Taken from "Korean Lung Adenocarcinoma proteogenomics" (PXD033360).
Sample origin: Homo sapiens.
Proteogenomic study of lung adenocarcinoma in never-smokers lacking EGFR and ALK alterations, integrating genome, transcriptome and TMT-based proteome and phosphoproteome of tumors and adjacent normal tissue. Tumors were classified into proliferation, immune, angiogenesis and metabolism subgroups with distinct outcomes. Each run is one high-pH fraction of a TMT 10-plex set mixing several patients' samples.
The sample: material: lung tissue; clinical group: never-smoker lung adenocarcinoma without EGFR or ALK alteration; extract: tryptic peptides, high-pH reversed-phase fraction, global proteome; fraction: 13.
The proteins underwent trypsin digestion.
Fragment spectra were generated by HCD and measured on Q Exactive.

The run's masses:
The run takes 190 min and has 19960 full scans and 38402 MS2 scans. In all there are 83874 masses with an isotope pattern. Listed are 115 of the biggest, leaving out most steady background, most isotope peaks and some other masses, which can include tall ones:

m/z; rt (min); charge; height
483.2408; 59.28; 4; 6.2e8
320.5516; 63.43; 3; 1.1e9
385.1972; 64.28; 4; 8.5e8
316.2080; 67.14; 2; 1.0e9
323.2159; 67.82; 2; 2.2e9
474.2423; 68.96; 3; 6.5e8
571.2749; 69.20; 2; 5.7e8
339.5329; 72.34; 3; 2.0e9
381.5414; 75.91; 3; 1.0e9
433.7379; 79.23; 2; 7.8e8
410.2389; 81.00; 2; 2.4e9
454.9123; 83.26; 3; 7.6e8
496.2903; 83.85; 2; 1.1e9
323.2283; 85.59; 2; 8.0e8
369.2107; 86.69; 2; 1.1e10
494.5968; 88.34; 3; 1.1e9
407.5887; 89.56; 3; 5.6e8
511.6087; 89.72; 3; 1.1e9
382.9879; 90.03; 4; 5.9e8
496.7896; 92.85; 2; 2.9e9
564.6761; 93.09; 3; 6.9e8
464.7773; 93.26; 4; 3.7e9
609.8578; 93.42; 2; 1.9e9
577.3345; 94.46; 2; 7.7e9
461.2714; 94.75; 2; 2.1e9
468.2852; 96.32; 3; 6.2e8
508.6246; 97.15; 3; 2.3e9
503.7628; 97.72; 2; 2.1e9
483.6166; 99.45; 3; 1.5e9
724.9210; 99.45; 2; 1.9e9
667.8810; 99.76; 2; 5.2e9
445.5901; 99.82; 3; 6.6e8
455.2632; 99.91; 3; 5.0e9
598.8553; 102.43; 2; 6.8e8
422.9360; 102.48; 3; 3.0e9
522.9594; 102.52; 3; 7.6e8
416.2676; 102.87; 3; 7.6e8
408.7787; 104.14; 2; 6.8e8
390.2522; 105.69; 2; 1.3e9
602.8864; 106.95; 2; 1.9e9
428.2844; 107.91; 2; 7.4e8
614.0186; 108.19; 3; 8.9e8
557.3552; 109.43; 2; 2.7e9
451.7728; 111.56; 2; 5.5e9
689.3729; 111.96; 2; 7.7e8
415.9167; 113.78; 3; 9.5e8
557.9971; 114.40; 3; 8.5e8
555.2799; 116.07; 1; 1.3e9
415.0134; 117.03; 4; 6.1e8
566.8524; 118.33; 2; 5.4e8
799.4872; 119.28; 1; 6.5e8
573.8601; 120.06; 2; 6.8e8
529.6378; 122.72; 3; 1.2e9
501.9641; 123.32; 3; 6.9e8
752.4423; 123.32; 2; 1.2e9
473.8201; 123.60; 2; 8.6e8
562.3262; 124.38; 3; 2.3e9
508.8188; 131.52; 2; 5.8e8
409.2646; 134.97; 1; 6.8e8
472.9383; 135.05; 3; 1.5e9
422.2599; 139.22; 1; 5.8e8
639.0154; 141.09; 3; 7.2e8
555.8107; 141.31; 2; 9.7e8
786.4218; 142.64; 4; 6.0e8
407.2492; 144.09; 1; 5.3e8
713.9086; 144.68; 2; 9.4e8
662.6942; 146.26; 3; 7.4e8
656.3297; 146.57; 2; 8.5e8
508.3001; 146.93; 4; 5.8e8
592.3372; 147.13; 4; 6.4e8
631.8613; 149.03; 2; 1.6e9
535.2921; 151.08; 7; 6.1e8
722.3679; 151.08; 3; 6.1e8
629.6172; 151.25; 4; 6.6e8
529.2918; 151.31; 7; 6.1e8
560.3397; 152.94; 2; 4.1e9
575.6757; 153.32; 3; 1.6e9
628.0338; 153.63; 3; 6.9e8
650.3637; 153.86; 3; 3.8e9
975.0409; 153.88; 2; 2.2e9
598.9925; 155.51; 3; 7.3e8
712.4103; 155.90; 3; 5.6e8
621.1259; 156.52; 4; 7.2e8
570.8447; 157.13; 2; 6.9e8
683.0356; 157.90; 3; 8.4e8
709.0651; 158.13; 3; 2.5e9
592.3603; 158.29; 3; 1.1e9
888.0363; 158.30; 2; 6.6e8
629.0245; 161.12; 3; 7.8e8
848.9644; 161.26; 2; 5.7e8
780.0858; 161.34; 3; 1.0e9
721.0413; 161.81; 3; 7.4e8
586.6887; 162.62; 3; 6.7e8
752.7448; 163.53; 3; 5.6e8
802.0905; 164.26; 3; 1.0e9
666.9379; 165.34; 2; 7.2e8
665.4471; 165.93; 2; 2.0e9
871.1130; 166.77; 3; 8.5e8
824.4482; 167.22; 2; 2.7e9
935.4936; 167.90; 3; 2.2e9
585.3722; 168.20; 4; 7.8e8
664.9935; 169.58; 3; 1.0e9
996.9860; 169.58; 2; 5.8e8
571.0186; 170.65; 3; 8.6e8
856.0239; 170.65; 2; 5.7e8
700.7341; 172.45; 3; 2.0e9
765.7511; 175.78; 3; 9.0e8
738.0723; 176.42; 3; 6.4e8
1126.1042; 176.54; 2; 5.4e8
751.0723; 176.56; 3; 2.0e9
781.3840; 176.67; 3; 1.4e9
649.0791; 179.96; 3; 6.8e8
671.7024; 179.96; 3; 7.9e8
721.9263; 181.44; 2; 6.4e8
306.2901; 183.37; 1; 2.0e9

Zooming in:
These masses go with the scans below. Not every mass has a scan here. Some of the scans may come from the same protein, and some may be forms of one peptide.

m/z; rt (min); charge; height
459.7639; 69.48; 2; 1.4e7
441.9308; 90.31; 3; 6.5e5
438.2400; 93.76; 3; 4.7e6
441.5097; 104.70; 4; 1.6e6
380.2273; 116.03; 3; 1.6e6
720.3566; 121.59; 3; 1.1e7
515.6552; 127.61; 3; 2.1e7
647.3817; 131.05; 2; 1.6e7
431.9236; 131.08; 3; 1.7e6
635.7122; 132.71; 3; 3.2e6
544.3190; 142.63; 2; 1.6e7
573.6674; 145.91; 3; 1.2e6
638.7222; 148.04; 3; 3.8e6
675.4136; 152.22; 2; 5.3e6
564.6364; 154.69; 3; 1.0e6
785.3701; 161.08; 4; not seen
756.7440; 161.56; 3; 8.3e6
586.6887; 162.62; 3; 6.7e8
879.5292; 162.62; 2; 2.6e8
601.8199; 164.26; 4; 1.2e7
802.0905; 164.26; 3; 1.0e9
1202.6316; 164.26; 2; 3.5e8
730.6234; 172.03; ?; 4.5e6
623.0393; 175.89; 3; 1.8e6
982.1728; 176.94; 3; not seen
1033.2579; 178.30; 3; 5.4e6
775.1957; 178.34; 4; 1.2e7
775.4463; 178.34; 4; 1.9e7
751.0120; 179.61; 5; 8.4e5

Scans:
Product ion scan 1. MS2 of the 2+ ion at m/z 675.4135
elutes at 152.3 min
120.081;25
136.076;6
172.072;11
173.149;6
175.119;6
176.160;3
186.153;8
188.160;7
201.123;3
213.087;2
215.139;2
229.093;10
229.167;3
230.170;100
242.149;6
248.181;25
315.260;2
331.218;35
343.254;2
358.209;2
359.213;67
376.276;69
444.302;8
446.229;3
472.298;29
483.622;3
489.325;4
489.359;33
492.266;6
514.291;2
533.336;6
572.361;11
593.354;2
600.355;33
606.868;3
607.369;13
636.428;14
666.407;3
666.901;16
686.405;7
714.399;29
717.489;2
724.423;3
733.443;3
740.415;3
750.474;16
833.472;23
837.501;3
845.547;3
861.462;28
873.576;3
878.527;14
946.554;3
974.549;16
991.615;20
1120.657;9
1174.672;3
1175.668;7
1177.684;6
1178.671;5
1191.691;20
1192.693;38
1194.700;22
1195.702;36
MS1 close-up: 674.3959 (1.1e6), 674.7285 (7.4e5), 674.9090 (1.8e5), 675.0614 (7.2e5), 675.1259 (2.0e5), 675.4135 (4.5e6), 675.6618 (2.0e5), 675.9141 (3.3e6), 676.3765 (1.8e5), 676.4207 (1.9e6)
Sequence: [TMT6plex]-ELQNFLK[TMT6plex], probability 0.99
Annotated peaks:
ion	m/z
tag ion	230.17
y1	376.28
b1	359.21
a1	331.22
y2	489.36
b3	600.36
b2	472.30
b4	714.40
b5	861.46
immonium F	120.08
a5	833.47
y6	991.62
b6	974.55
prec-NH3^2	666.90
y4	750.47
y3	636.43
y5	878.53
a3	572.36
a2	444.30
a4	686.41
internal LQ	242.15
prec-H2O^2	666.41
a6	946.55
y4-NH3	733.44

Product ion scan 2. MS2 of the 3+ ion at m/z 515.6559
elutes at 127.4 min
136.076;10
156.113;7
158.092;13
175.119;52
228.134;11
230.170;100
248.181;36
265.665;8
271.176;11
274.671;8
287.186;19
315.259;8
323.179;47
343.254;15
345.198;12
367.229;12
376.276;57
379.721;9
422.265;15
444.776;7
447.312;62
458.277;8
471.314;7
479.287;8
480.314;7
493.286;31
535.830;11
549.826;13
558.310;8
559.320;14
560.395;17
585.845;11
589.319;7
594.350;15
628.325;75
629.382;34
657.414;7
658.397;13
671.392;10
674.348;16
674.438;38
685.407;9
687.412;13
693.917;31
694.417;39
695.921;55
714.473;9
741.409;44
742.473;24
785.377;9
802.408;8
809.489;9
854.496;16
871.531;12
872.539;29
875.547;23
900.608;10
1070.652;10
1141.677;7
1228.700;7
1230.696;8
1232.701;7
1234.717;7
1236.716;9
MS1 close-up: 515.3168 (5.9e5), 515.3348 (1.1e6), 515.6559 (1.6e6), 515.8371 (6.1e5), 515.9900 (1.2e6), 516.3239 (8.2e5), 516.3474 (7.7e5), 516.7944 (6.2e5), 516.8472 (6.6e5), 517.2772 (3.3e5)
Sequence: [TMT6plex]-SGRDLINLAK[TMT6plex], probability 0.99
Annotated peaks:
ion	m/z
tag ion	230.17
b4-NH3	628.33
y2	447.31
y1	376.28
b4^2	323.18
b5-NH3	741.41
y4	674.44
b7^2	493.29
y3	560.40
b6-NH3	854.50
b8^2	549.83
y6	900.61
b5^2	379.72
b3^2	265.67
y4-NH3	657.41

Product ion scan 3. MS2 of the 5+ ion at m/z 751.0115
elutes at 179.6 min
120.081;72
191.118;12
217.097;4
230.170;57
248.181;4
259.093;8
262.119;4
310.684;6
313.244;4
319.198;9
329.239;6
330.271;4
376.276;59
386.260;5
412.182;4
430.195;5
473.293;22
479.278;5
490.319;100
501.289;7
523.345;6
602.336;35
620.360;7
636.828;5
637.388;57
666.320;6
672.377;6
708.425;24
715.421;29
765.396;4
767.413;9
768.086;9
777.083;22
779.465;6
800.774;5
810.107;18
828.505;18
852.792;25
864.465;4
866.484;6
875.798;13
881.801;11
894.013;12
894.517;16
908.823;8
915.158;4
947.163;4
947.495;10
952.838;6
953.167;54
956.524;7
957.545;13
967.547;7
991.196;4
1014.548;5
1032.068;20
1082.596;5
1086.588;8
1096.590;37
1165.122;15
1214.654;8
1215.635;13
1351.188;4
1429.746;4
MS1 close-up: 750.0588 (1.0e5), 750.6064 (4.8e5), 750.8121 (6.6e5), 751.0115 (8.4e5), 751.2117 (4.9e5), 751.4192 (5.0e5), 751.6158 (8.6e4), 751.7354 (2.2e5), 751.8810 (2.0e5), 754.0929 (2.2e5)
Sequence: [TMT6plex]-VGTDLLEEEITK[TMT6plex]FEEHVQSVDIAAFNK[TMT6plex] isolated at M+2, probability 0.98
Annotated peaks:
ion	m/z
y2	490.32
immonium F	120.08
y1	376.28
y3	637.39
tag ion	230.17
b21^3	953.17
b15^2	1096.59
b4	602.34
b5	715.42
b18^3	852.79
y4	708.43
b16^3	777.08
y2-NH3	473.29
b14^2	1032.07
b17^3	810.11
b6	828.51
b12^2 iso1	894.52
b16^2	1165.12
b7	957.55
b9	1215.64
b12^2	894.01
b19^3	881.80
y3^2	319.20
b8	1086.59
internal EE	259.09
b17^2	1214.65
y3-NH3	620.36
b13^2	967.55
y5	779.47
y3-NH3^2	310.68
b1	329.24
b23^3	1014.55
b2	386.26
internal QSVD	430.20
internal FN	262.12

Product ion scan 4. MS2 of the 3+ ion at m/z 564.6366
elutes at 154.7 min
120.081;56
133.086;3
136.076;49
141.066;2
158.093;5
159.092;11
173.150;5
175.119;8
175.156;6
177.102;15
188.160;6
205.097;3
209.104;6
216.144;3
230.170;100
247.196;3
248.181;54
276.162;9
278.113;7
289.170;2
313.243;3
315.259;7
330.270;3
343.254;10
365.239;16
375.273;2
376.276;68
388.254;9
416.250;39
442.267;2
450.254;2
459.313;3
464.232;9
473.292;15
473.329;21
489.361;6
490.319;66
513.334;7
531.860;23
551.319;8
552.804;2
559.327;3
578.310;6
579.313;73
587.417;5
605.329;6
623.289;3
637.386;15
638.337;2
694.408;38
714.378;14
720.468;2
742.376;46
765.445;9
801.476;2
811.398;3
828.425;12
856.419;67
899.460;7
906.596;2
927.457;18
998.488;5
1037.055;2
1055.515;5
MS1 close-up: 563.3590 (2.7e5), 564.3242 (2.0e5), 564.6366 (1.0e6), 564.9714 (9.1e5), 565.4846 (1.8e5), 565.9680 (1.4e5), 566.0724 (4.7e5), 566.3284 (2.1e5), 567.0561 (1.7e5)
Sequence: [TMT6plex]-WYYNAAGFNK[TMT6plex], probability 0.99
Annotated peaks:
ion	m/z
tag ion	230.17
b2	579.31
y1	376.28
b4	856.42
y2	490.32
immonium F	120.08
immonium Y	136.08
b3	742.38
b1	416.25
y4	694.41
b5	927.46
y2-NH3	473.29
internal GF-CO	177.10
y3	637.39
a3	714.38
a4	828.43
immonium W	159.09
y5	765.45
a1	388.25
a2	551.32
internal YN	278.11
a5	899.46
b6	998.49
b7	1055.52
internal GF	205.10

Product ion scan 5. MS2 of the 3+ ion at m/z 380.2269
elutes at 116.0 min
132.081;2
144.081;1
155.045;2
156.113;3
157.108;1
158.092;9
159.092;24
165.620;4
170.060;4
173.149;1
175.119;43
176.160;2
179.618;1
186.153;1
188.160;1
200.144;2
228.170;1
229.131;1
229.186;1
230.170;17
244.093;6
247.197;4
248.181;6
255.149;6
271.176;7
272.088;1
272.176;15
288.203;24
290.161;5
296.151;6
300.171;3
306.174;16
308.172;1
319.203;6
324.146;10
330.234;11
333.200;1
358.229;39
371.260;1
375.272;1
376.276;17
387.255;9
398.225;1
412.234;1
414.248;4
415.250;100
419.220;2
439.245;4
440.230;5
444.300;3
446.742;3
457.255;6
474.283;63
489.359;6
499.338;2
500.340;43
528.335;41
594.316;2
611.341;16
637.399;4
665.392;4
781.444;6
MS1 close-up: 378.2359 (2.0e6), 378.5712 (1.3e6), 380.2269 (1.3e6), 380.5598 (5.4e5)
Sequence: [TMT6plex]-QGLHWLR, probability 0.99
Annotated peaks:
ion	m/z
b2	415.25
y3	474.28
y1	175.12
a3	500.34
b3	528.34
b1	358.23
y2	288.20
immonium W	159.09
tag ion	230.17
y4^2	306.17
y4	611.34
internal WL-CO	272.18
a1	330.23
internal HW	324.15
a2	387.26
y1-NH3	158.09
y2-NH3	271.18
internal HW-CO	296.15
y3-NH3	457.26
y6	781.44
b4	665.39
a4	637.40
internal WL	300.17
y4-NH3	594.32
y3-NH3^2	229.13
internal GLH	308.17
b2-NH3	398.23
b4^2	333.20
y1-H2O	157.11

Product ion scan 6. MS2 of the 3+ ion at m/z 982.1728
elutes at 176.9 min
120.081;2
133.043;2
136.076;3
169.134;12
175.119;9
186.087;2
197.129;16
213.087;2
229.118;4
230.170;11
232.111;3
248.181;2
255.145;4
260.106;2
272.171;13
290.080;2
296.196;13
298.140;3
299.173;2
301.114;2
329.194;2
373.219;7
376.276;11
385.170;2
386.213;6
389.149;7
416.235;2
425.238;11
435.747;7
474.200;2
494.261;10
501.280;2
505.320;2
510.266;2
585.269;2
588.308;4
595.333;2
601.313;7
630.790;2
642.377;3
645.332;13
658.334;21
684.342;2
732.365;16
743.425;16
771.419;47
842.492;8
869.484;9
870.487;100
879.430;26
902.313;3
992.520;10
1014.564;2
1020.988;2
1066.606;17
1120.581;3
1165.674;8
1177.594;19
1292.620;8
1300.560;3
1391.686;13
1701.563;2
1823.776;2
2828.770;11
Sequence: [TMT6plex]-GEGQGLVPVVEC[Carbamidomethyl]VVDGQLFSGSQTPR, probability 0.99
Annotated peaks:
ion	m/z
b7	870.49
b6	771.42
y8	879.43
b5	658.33
y11	1177.59
b9	1066.61
y7	732.37
a6	743.43
internal VP	197.13
y13	1391.69
internal VPV	296.20
y6	645.33
y2	272.17
internal VP-CO	169.13
internal PVVE	425.24
tag ion	230.17
y9	992.52
y1	175.12
b10	1165.67
y12	1292.62
a7	842.49
b4	601.31
internal VEC[Carbamidomethyl]	389.15
y3	373.22
y5	588.31
y2-NH3	255.15
internal VE	229.12
internal C[Carbamidomethyl]V-CO	232.11
y10	1120.58
internal C[Carbamidomethyl]V	260.11
b2	416.24
internal PVVEC[Carbamidomethyl]	585.27
internal DGQ	301.11
internal EC[Carbamidomethyl]	290.08
immonium C(cam)	133.04
y4	501.28
internal C[Carbamidomethyl]VVD	474.20
internal PVVEC[Carbamidomethyl]V	684.34
internal QGL	299.17
internal GQ	186.09
immonium F	120.08

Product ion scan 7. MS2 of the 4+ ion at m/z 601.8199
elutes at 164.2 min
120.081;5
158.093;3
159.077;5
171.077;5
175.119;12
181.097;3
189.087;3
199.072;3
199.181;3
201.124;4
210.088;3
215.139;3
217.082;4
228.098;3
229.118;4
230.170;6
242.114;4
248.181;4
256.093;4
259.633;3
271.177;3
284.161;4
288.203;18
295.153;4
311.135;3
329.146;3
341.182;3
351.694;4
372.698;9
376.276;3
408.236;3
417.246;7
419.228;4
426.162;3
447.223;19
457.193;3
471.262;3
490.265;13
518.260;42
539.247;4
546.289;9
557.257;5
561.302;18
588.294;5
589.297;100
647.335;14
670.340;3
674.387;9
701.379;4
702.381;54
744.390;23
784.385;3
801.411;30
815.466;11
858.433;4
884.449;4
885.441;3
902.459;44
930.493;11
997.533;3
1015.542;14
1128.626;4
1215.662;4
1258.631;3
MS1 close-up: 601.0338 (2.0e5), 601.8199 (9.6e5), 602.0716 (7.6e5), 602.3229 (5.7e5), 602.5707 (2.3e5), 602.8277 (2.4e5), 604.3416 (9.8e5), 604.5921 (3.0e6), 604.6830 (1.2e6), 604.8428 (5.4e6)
Sequence: [TMT6plex]-GC[Carbamidomethyl]AAILDTGTSLITGPTEEIR, probability 0.99
Annotated peaks:
ion	m/z
b4	589.30
b5	702.38
y8	902.46
b3	518.26
y7	801.41
y6	744.39
b2	447.22
a4	561.30
y2	288.20
y5	647.34
y9	1015.54
a3	490.27
y1	175.12
b6	815.47
b7	930.49
y6^2	372.70
y4	546.29
a5	674.39
y3	417.25
tag ion	230.17
internal TG	159.08
internal TS-H2O	171.08
internal DT	217.08
y8-H2O	884.45
internal LD	229.12
a2	419.23
internal SL	201.12
y11	1215.66
y10	1128.63
internal PTEE	457.19
y1-NH3	158.09
y7-NH3	784.39
internal DT-H2O	199.07
internal IT	215.14
y9-H2O	997.53
b11-H2O	1258.63
internal TS	189.09
y2-NH3	271.18

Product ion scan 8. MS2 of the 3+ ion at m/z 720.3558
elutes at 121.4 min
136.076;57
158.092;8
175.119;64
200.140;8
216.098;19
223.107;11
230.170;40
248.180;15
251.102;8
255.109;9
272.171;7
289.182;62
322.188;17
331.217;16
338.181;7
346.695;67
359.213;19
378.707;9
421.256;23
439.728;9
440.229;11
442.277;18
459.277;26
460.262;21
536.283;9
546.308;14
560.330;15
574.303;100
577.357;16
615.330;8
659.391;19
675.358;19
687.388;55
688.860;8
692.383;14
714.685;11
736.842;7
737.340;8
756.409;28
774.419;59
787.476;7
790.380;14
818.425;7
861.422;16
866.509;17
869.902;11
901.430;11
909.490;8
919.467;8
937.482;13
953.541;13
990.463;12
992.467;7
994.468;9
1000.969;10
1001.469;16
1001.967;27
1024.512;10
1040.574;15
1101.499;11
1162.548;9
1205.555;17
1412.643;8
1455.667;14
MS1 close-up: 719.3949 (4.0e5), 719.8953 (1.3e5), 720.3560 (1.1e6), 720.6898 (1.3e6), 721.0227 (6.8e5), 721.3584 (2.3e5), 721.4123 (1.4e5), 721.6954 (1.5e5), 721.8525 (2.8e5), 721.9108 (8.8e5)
Sequence: [TMT6plex]-ETNISYSQEADDRVFR, probability 0.99
Annotated peaks:
ion	m/z
b3	574.30
y5^2	346.70
y1	175.12
y4^2	289.18
b5	774.42
immonium Y	136.08
b4	687.39
tag ion	230.17
b5-H2O	756.41
y3	421.26
b2	460.26
y5-NH3	675.36
a4	659.39
b1	359.21
internal TN	216.10
y2	322.19
y10-NH3	1205.56
y4	577.36
y7-NH3	861.42
a1	331.22
y4-NH3	560.33
a3	546.31
y6-NH3	790.38
y5	692.38
b6	937.48
y8-NH3	990.46
b13^2	869.90
internal SY-CO	223.11
prec-NH3^3	714.69
y7^2 iso1	440.23
b7	1024.51
y7^2	439.73
y1-NH3	158.09
b6-H2O	919.47
a6	909.49
internal SY	251.10
y12^2 iso1	737.34
y12^2	736.84
y5-NH3^2	338.18

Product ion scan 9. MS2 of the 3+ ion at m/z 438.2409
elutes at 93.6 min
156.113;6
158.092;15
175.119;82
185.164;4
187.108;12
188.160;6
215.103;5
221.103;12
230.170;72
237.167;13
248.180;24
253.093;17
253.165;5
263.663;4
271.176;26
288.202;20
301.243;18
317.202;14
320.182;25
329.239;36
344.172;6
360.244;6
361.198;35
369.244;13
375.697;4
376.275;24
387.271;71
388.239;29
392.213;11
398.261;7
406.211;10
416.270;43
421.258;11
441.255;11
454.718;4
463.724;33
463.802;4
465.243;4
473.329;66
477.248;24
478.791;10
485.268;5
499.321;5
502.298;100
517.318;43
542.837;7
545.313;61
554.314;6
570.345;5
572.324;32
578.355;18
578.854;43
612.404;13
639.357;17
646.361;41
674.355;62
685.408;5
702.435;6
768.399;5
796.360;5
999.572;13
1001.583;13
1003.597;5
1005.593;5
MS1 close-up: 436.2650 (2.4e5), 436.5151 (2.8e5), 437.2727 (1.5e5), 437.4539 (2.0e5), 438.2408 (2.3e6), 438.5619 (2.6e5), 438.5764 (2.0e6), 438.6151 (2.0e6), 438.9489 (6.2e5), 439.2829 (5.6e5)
Sequence: [TMT6plex]-VSEEHDVLR, probability 0.99
Annotated peaks:
ion	m/z
y4	502.30
y1	175.12
tag ion	230.17
y3	387.27
b4	674.36
b3	545.31
a3	517.32
b2	416.27
a4	646.36
b1	329.24
b6^2	463.72
y2-NH3	271.18
y5^2	320.18
y2	288.20
a1	301.24
internal HD	253.09
y5	639.36
y1-NH3	158.09
internal DV-CO	187.11
b5^2	406.21
b2-H2O	398.26
internal DV	215.10
y4-NH3	485.27
y6	768.40
internal HDVL	465.24
b6-H2O^2	454.72
y6-H2O^2	375.70

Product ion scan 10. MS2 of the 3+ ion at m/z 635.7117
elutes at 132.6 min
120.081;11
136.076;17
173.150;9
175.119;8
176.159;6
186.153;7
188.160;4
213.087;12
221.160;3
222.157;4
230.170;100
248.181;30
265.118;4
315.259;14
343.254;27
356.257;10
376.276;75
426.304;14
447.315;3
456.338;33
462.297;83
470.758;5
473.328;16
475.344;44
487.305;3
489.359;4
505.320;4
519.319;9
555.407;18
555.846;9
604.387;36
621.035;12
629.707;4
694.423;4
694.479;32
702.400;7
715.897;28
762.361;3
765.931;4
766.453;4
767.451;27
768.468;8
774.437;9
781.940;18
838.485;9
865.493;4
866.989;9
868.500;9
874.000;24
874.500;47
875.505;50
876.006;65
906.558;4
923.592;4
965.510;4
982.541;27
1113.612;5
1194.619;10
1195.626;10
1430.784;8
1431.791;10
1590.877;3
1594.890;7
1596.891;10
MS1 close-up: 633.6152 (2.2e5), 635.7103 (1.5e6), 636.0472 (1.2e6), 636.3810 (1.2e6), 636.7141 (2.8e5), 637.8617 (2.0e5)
Sequence: [TMT6plex]-LIVRPDNTYEVK[TMT6plex], probability 0.99
Annotated peaks:
ion	m/z
tag ion	230.17
b6^2	462.30
y1	376.28
y2	475.34
y3	604.39
b2	456.34
b4-NH3	694.48
b10^2	715.90
y4	767.45
b1	343.25
y6	982.54
b3	555.41
y11^2	781.94
immonium Y	136.08
a1	315.26
internal PD	213.09
b4^2	356.26
y8 iso1	1195.63
y8	1194.62
y10-H2O	1431.79
y5	868.50
b7^2	519.32
b10	1430.78
b6	923.59
y6-NH3	965.51
b6-NH3	906.56
internal TY	265.12
prec-H2O^3	629.71

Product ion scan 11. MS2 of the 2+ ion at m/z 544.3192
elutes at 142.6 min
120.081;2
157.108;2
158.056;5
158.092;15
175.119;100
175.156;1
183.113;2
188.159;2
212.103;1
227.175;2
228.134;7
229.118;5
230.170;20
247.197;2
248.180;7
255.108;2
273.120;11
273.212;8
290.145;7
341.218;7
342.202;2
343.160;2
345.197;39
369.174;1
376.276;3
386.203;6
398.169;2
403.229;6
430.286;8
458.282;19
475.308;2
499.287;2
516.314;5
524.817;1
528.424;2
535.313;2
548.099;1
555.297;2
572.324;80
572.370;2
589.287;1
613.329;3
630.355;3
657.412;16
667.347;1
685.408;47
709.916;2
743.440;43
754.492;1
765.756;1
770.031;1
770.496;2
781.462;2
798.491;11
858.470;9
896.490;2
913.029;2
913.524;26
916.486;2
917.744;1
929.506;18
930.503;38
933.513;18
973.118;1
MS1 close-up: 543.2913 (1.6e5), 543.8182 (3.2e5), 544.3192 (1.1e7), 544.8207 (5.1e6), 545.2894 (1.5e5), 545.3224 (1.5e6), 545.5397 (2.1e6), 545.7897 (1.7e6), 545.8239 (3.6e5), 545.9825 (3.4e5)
Sequence: [TMT6plex]-DLNLLDR, probability 0.99
Annotated peaks:
ion	m/z
y1	175.12
b3	572.32
b4	685.41
y6	743.44
b1	345.20
b6	913.52
tag ion	230.17
b2	458.28
a4	657.41
y1-NH3	158.09
b5	798.49
y2-NH3	273.12
a2	430.29
internal LN	228.13
internal LNL	341.22
y2	290.15
y3-NH3	386.20
y3	403.23
internal LD	229.12
y4	516.31
y5	630.36
y5-NH3	613.33
a5	770.50
prec-H2O^2	535.31
y4-NH3	499.29
b5-NH3	781.46
b3-NH3	555.30
internal LLD	342.20
internal LL	227.18
b6-NH3	896.49
y1-H2O	157.11

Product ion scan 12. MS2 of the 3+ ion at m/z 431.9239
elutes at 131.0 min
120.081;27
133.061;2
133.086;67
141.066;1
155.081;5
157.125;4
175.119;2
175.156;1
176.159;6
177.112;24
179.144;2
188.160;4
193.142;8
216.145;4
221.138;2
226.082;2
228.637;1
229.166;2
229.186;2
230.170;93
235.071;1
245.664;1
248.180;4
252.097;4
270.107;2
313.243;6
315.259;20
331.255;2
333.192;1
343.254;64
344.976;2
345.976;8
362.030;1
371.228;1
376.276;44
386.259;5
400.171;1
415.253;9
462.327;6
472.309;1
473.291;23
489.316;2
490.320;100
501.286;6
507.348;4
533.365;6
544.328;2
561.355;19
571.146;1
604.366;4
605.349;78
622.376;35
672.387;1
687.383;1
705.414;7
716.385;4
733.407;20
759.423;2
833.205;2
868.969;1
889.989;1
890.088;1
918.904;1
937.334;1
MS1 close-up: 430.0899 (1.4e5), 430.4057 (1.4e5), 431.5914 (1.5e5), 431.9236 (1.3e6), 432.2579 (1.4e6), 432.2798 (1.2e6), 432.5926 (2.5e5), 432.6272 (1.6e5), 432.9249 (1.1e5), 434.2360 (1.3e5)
Sequence: [TMT6plex]-LFDQANK[TMT6plex], probability 0.98
Annotated peaks:
ion	m/z
b2	490.32
tag ion	230.17
b3	605.35
b1	343.25
y1	376.28
immonium F	120.08
y2-NH3	473.29
b4	733.41
a1	315.26
y3	561.36
a4	705.41
a2	462.33
b4-NH3	716.39
y3-NH3	544.33
y2^2	245.66
y4-NH3	672.39
b2-H2O	472.31

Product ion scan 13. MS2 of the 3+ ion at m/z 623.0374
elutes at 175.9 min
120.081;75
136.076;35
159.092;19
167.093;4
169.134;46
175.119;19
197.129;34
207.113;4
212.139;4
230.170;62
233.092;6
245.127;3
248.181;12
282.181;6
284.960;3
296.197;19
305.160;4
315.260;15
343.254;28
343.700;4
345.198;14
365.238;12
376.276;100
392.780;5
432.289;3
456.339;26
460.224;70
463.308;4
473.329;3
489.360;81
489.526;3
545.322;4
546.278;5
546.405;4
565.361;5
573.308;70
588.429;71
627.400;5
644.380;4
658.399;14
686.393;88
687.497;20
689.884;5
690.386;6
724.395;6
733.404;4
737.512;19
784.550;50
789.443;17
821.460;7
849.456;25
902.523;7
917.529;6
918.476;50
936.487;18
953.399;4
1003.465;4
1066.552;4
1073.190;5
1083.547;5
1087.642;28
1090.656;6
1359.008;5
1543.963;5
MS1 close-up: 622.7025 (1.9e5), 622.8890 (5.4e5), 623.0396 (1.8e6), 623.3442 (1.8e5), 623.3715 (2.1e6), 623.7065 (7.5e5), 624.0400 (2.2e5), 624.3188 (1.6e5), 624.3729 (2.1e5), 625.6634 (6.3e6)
Sequence: [TMT6plex]-DDLLYSFPVVIK[TMT6plex], probability 0.99
Annotated peaks:
ion	m/z
y1	376.28
b4	686.39
y2	489.36
immonium F	120.08
y3	588.43
b2	460.22
b3	573.31
tag ion	230.17
b6-H2O	918.48
y5	784.55
internal PV-CO	169.13
immonium Y	136.08
internal PV	197.13
b5	849.46
y4	687.50
internal PVV	296.20
b6	936.49
a4	658.40
b1	345.20
a5	821.46
b7	1083.55
y5^2	392.78
internal FP	245.13

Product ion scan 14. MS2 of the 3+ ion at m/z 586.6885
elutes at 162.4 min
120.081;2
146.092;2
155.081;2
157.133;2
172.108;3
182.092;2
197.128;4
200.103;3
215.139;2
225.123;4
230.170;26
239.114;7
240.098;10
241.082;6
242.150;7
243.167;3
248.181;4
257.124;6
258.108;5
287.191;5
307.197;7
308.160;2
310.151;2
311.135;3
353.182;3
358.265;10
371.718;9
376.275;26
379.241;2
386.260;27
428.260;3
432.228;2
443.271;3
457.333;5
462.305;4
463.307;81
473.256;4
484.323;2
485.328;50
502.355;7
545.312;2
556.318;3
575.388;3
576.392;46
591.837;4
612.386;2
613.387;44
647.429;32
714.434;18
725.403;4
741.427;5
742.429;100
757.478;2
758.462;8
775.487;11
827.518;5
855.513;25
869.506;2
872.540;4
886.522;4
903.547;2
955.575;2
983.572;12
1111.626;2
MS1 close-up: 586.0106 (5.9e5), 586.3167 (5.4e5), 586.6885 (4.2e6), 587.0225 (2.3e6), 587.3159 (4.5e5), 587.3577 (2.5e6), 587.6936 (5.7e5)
Sequence: [TMT6plex]-GVVQELQQAISK[TMT6plex], probability 0.99
Annotated peaks:
ion	m/z
b5	742.43
y2	463.31
b3	485.33
y3	576.39
b4	613.39
y4	647.43
b2	386.26
tag ion	230.17
y1	376.28
b6	855.51
a5	714.43
b7	983.57
y5	775.49
a2	358.27
internal QE-H2O	240.10
y5-NH3	758.46
internal LQ	242.15
internal QQ	257.12
b1	287.19
a6	827.52
internal QE	258.11
a3	457.33
b5-NH3	725.40
y6-NH3	886.52
internal QA	200.10
y6-H2O^2	443.27
internal QA-CO	172.11
y6	903.55
y5-H2O	757.48
y5-H2O^2	379.24
a7	955.58
b8	1111.63

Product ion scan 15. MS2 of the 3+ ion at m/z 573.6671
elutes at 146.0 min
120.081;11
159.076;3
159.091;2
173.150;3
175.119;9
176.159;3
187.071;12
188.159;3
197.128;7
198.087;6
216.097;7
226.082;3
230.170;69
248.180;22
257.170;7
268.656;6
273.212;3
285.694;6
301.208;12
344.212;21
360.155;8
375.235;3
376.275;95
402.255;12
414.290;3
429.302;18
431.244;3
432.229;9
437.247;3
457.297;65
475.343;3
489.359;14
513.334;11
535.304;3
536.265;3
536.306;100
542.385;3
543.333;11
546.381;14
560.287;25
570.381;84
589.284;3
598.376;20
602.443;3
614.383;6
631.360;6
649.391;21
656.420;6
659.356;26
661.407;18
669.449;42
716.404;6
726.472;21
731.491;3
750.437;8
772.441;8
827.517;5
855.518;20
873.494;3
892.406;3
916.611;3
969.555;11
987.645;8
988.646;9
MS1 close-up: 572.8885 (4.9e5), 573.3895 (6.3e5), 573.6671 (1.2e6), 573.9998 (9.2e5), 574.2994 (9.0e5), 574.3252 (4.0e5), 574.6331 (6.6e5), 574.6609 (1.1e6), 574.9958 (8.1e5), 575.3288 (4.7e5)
Sequence: [TMT6plex]-NILVGENTLC[Carbamidomethyl]K[TMT6plex], probability 0.99
Annotated peaks:
ion	m/z
y2	536.31
y1	376.28
b3	570.38
tag ion	230.17
b2	457.30
b4	669.45
b1	344.21
y3	649.39
b5	726.47
b6	855.52
a2	429.30
internal GE	187.07
b7	969.56
y4	750.44
internal NT	216.10
y2^2	268.66
internal NT-H2O	198.09
a6	827.52
internal GE-CO	159.08
a3	542.39
Probably mixed in: [TMT6plex]-SGGMSNELNNIISR [z=3] - y1 175.12, y3 375.24, b3 431.24, y6 716.40, b7 892.41

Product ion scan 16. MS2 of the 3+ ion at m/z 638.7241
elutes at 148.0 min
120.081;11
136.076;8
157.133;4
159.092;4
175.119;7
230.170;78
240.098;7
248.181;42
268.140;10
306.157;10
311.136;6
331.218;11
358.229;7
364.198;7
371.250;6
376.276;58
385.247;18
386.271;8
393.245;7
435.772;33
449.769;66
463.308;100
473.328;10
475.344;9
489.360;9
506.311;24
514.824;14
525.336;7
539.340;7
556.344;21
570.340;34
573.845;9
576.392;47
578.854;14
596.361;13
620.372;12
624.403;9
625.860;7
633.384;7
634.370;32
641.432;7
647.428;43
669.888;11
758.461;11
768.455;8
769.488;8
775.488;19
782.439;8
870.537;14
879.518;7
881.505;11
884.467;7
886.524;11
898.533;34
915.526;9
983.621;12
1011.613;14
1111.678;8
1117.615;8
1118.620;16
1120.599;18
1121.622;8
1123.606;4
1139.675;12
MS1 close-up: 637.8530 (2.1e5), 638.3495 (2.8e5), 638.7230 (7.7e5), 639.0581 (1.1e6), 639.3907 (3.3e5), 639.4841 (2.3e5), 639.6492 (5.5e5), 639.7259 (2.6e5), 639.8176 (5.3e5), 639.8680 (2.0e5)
Compared with scan 14, this peptide measures about 156.11 Da heavier. Recurring here: that scan's y1, y2, y3, y4 and y5. Moved by the same mass: scan 14's b3 to 641.43 (b4 here), b4 to 769.49 (b5 here), b5 to 898.53 (b6 here), b6 to 1011.61 (b7 here), b7 to 1139.68 (b8 here).
Sequence: [TMT6plex]-RGVVQELQQAISK[TMT6plex], probability 0.99
Annotated peaks:
ion	m/z
y2	463.31
tag ion	230.17
b6^2	449.77
y1	376.28
y3	576.39
y4	647.43
b8^2	570.34
b6	898.53
b9^2	634.37
b7^2	506.31
y5	775.49
b5^2	385.25
a6	870.54
b7	1011.61
a7	983.62
b8	1139.68
y5-NH3	758.46
b10^2	669.89
y6-NH3	886.52
b6-NH3	881.51
b4-NH3	624.40
a8	1111.68
b5	769.49
b1	386.27
b3-NH3	525.34
b9-NH3^2	625.86
b4	641.43

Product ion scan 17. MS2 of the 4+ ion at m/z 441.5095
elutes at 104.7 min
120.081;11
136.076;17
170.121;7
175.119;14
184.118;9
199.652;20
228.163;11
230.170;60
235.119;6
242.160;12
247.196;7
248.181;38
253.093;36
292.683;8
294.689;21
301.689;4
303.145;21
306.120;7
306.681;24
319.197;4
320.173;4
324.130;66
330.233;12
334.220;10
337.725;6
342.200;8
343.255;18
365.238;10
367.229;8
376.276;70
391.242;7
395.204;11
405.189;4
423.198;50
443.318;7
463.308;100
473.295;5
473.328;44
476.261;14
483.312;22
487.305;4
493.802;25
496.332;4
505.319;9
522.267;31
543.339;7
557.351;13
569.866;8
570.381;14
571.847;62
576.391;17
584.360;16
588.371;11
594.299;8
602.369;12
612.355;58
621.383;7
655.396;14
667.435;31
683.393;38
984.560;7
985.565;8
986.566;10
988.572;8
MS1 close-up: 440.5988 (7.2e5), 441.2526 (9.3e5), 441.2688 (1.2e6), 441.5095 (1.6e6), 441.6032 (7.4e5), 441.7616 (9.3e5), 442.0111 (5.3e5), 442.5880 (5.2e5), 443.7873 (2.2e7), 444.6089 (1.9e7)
Sequence: DHAVVVGVYRPPPK[TMT6plex], probability 0.99
Annotated peaks:
ion	m/z
y1	376.28
b3	324.13
y8^2	571.85
tag ion	230.17
b4	423.20
y2	473.33
b2	253.09
y4	667.44
b5	522.27
y6^2	493.80
immonium Y	136.08
internal GVYR	476.26
y3	570.38
a4	395.20
y4^2	334.22
y9^2	621.38
b3-H2O	306.12
y7^2	543.34
b4-H2O	405.19

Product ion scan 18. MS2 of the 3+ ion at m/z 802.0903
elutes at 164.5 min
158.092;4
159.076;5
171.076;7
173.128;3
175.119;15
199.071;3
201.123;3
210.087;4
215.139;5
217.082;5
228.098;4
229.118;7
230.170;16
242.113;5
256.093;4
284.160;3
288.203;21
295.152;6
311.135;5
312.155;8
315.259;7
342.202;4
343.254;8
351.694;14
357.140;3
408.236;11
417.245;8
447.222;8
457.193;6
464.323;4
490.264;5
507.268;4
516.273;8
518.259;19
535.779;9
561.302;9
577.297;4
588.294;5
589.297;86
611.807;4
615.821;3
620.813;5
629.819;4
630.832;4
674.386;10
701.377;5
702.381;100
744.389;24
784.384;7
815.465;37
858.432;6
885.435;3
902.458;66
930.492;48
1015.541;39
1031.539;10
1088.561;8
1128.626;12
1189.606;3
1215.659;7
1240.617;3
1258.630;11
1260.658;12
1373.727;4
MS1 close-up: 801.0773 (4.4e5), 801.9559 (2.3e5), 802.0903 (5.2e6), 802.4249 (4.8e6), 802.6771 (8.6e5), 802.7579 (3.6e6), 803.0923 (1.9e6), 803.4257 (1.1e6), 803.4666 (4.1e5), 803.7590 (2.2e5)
The same neutral mass as scan 7, in a different charge state and at about the same time. Recurring here: scan 7's y1, y2, y3, y6, y8, y9, y10 and y11.
Sequence: [TMT6plex]-GC[Carbamidomethyl]AAILDTGTSLITGPTEEIR, probability 0.99
Annotated peaks:
ion	m/z
b5	702.38
b4	589.30
y8	902.46
b7	930.49
y9	1015.54
b6	815.47
y6	744.39
y2	288.20
b3	518.26
tag ion	230.17
y1	175.12
y10	1128.63
b11-H2O	1258.63
b8	1031.54
a5	674.39
a4	561.30
y3	417.25
b2	447.22
b9	1088.56
internal LD	229.12
y11	1215.66
y7-NH3	784.38
internal PTEE	457.19
internal DT	217.08
a3	490.26
internal TG	159.08
internal IT	215.14
y13	1373.73
internal ILD	342.20
y1-NH3	158.09
y8-NH3	885.44
internal DT-H2O	199.07
internal SL-CO	173.13
b10	1189.61
internal SL	201.12

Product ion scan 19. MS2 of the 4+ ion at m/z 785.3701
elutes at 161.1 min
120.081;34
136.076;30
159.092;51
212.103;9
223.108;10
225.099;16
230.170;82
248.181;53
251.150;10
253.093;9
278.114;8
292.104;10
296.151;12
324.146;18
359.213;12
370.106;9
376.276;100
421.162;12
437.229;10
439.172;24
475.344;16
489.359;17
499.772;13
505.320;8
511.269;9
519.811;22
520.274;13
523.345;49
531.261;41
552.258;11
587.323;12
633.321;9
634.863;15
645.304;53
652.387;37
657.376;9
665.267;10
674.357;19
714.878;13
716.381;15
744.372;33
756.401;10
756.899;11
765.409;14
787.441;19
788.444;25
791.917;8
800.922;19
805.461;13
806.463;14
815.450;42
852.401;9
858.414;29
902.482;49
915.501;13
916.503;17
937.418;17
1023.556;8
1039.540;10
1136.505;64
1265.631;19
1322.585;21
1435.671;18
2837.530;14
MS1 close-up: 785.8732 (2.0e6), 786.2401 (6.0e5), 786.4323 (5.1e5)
Sequence: [TMT6plex]-EGDNVNYDWIHWDPEHSYEFK[TMT6plex], probability 0.99
Annotated peaks:
ion	m/z
y1	376.28
tag ion	230.17
b8	1136.51
b4	645.30
immonium W	159.09
y5	902.48
y2	523.35
y4	815.45
b3	531.26
y3	652.39
immonium F	120.08
b5	744.37
immonium Y	136.08
b6	858.41
internal HWD	439.17
b9	1322.59
y8	1265.63
b10	1435.67
internal HW	324.15
b13^2	937.42
internal HS	225.10
a5	716.38
y6^2	520.27
b1	359.21
internal HW-CO	296.15
internal DWIH	552.26
internal IH	251.15
y6	1039.54
internal WIH	437.23
y6-H2O^2	511.27
y8^2	633.32
y11^2	852.40
internal NY	278.11

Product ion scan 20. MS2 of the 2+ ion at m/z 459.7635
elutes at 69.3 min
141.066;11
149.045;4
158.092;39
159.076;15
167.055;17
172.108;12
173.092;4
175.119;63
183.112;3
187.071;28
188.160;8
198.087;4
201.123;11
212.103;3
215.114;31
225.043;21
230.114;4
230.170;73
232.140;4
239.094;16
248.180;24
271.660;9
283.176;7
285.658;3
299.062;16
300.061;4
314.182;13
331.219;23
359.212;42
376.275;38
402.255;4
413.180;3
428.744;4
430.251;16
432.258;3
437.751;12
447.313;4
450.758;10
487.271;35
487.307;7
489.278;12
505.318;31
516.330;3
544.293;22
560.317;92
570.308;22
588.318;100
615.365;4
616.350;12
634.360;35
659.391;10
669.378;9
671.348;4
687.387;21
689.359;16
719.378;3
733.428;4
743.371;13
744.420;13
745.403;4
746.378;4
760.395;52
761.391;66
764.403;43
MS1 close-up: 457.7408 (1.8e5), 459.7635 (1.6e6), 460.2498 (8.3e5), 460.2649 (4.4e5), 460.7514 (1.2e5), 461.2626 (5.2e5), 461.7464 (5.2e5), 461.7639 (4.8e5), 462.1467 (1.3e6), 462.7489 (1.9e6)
Sequence: [TMT6plex]-EAGTVGR, probability 0.99
Annotated peaks:
ion	m/z
b4	588.32
y6	560.32
tag ion	230.17
y1	175.12
b1	359.21
y1-NH3	158.09
b3	487.27
y2-NH3	215.11
a1	331.22
b4-H2O	570.31
b5	687.39
b2	430.25
internal GT	159.08
y3-NH3	314.18
y5	489.28
internal GT-H2O	141.07
internal TV	201.12
prec-H2O^2	450.76
a5	659.39
b5-H2O	669.38
internal AGT	230.11
y2	232.14
a2	402.26
internal TV-H2O	183.11
internal AGT-H2O	212.10
y4	432.26

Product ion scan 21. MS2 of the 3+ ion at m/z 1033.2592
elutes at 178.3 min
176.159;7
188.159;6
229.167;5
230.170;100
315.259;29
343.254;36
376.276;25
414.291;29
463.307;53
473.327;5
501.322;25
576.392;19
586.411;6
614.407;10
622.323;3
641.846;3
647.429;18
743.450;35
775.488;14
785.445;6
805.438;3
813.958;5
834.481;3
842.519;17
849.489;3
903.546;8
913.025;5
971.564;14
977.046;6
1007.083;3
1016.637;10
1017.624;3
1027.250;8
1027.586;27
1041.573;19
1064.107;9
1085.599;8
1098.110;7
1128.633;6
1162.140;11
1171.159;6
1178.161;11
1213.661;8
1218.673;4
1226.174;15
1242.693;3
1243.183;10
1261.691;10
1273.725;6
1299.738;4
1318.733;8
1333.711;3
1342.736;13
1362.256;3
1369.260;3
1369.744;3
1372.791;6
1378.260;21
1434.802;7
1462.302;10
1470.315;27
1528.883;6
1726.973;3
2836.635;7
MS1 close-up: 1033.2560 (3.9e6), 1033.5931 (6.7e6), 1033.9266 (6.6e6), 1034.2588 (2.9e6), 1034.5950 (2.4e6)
Compared with scan 16, the neutral mass is about 1183.61 Da heavier. Recurring here: that scan's y1, y2, y3, y4 and y5. Shifted by that mass, divided by the ion's charge: that scan's b5^2 to 977.05 (b16^2 here), b6^2 to 1041.57 (b17^2 here), b7^2 to 1098.11 (b18^2 here), b8^2 to 1162.14 (b19^2 here), b9^2 to 1226.17 (b20^2 here).
Sequence: [TMT6plex]-IASLEVENQSLRGVVQELQQAISK[TMT6plex], probability 0.99
Annotated peaks:
ion	m/z
tag ion	230.17
y2	463.31
b1	343.25
b5	743.45
a1	315.26
b2	414.29
prec-NH3^3	1027.59
y1	376.28
b3	501.32
y23^2	1378.26
y3	576.39
b17^2	1041.57
y4	647.43
b6	842.52
b20^2	1226.17
y5	775.49
b7	971.56
y22^2	1342.74
b19^2	1162.14
y19^2	1178.16
b4	614.41
y7	1016.64
b21^2	1261.69
y17^2	1064.11
prec-H2O^3	1027.25
b9	1213.66
b8	1085.60
y6	903.55
b18^2	1098.11
b16^2	977.05
y9	1273.73
y12	1528.88
b12^2	785.45
a4	586.41
y10	1372.79
y18^2	1128.63
b15^2	913.03
a3	473.33
b13^2	813.96
y16^2	1007.08
b13-NH3^2	805.44
y23-NH3^2	1369.74
y20^2	1242.69
y23-H2O^2	1369.26
y13-NH3^2	834.48

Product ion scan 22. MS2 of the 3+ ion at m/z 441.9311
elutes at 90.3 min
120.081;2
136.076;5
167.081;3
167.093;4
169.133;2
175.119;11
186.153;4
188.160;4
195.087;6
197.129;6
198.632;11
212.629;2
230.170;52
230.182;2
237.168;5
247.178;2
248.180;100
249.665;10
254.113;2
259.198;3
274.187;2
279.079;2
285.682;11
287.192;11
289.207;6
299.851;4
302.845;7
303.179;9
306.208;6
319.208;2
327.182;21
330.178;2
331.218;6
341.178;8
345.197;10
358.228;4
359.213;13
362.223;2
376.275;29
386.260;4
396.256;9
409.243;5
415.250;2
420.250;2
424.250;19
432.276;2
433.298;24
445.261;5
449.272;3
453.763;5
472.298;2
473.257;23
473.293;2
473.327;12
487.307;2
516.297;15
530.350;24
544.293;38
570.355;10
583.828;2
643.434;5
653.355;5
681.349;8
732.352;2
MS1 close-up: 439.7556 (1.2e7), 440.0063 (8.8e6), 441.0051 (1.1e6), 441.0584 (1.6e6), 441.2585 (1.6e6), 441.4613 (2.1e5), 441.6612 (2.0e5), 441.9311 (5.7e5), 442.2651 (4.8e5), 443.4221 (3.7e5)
Sequence: [TMT6plex]-DQAHLGPK[TMT6plex], probability 0.99
Annotated peaks:
ion	m/z
tag ion	230.17
b3	544.29
y1	376.28
y3	530.35
b2	473.26
a3	516.30
y2	473.33
b1	345.20
b4^2	341.18
b4	681.35
y4	643.43
y2^2	237.17
a4	653.36
a2	445.26

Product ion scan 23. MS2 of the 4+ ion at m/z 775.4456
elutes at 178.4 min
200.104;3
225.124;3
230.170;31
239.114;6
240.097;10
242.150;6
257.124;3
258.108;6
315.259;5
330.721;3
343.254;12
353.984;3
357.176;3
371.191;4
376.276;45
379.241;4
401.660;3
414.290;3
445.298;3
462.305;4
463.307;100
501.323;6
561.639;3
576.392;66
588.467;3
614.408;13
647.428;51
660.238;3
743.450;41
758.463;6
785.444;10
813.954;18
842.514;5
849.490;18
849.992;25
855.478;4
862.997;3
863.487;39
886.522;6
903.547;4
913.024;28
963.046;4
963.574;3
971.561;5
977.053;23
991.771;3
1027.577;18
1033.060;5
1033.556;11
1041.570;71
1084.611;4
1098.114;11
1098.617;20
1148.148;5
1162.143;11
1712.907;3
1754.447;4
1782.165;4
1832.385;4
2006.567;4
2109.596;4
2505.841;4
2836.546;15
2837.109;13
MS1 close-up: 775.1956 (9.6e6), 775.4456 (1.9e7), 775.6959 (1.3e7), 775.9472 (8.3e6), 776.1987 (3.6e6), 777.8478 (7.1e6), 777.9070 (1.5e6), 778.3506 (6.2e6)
Sequence: [TMT6plex]-IASLEVENQSLRGVVQELQQAISK[TMT6plex] isolated at M+1, probability 0.99
Annotated peaks:
ion	m/z
y2	463.31
b17^2	1041.57
y3	576.39
y4	647.43
y1	376.28
b5	743.45
b14^2	863.49
tag ion	230.17
b15^2	913.02
b16^2	977.05
b18^2 iso1	1098.62
b13^2	813.95
b4	614.41
b1	343.25
b19^2	1162.14
b18^2	1098.11
b17-NH3^2 iso1	1033.56
internal QE-H2O	240.10
b12^2	785.44
internal QE	258.11
internal LQ	242.15
y6-NH3	886.52
b3	501.32
y5-NH3	758.46
b7	971.56
b6	842.51
b17-NH3^2	1033.06
a1	315.26
y5-H2O^2	379.24
y6	903.55
internal QEL	371.19
internal QA	200.10
b2	414.29
internal VQE	357.18
y2-H2O	445.30
internal QQ	257.12

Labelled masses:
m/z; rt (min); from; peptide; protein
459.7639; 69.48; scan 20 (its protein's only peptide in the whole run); [TMT6plex]-EAGTVGR; FN3KRP (rests on one peptide)
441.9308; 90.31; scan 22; [TMT6plex]-DQAHLGPK[TMT6plex]; PTK6
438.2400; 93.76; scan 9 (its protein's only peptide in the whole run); [TMT6plex]-VSEEHDVLR; HCLS1 (rests on one peptide)
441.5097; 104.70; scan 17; DHAVVVGVYRPPPK[TMT6plex]; FBL
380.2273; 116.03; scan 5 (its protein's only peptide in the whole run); [TMT6plex]-QGLHWLR; AFF3 (or a close relative) (rests on one peptide)
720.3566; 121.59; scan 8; [TMT6plex]-ETNISYSQEADDRVFR; AGPS
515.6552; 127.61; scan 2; [TMT6plex]-SGRDLINLAK[TMT6plex]; FBL
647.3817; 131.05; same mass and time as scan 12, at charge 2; [TMT6plex]-LFDQANK[TMT6plex]; TJP2
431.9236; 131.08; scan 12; [TMT6plex]-LFDQANK[TMT6plex]; TJP2
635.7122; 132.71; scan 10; [TMT6plex]-LIVRPDNTYEVK[TMT6plex]; CALR
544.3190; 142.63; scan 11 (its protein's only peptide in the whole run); [TMT6plex]-DLNLLDR; CYP51A1 (rests on one peptide)
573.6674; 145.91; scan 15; [TMT6plex]-NILVGENTLC[Carbamidomethyl]K[TMT6plex]; PTK6
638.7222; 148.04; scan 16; [TMT6plex]-RGVVQELQQAISK[TMT6plex]; EEF1D
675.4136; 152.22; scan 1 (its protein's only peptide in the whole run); [TMT6plex]-ELQNFLK[TMT6plex]; PLCD1 (rests on one peptide)
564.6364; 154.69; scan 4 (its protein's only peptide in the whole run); [TMT6plex]-WYYNAAGFNK[TMT6plex]; UQCRB (rests on one peptide)
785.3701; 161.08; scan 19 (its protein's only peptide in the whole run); [TMT6plex]-EGDNVNYDWIHWDPEHSYEFK[TMT6plex]; GBE1 (rests on one peptide)
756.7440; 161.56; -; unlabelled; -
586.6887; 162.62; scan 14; [TMT6plex]-GVVQELQQAISK[TMT6plex]; EEF1D
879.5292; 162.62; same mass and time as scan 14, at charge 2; [TMT6plex]-GVVQELQQAISK[TMT6plex]; EEF1D
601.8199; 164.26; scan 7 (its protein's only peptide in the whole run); [TMT6plex]-GC[Carbamidomethyl]AAILDTGTSLITGPTEEIR; NAPSA (rests on one peptide)
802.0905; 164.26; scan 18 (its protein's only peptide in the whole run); [TMT6plex]-GC[Carbamidomethyl]AAILDTGTSLITGPTEEIR; NAPSA (rests on one peptide)
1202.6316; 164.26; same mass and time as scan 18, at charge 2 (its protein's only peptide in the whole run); [TMT6plex]-GC[Carbamidomethyl]AAILDTGTSLITGPTEEIR; NAPSA (rests on one peptide)
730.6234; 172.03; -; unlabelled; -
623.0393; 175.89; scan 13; [TMT6plex]-DDLLYSFPVVIK[TMT6plex]; MDH1
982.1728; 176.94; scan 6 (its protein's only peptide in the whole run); [TMT6plex]-GEGQGLVPVVEC[Carbamidomethyl]VVDGQLFSGSQTPR; ATXN1L (rests on one peptide)
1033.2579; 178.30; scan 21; [TMT6plex]-IASLEVENQSLRGVVQELQQAISK[TMT6plex]; EEF1D
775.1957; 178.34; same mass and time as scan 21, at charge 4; [TMT6plex]-IASLEVENQSLRGVVQELQQAISK[TMT6plex]; EEF1D
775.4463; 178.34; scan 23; [TMT6plex]-IASLEVENQSLRGVVQELQQAISK[TMT6plex] isolated at M+1; EEF1D
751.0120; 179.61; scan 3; [TMT6plex]-VGTDLLEEEITK[TMT6plex]FEEHVQSVDIAAFNK[TMT6plex] isolated at M+2; EEF1D

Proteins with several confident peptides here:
- Scans 2 and 17: 2 peptides of rRNA 2'-O-methyltransferase fibrillarin (FBL, P22087). These scans cover residues 196-205 and 305-318 of its 321 residues.
- Scans 3, 14, 16, 21 and 23: 4 peptides of Elongation factor 1-delta (EEF1D, P29692). These scans cover residues 84-107 and 254-280 of its 281 residues.
- Scans 15 and 22: 2 peptides of Protein-tyrosine kinase 6 (PTK6, Q13882). These scans cover residues 5-12 and 317-327 of its 451 residues.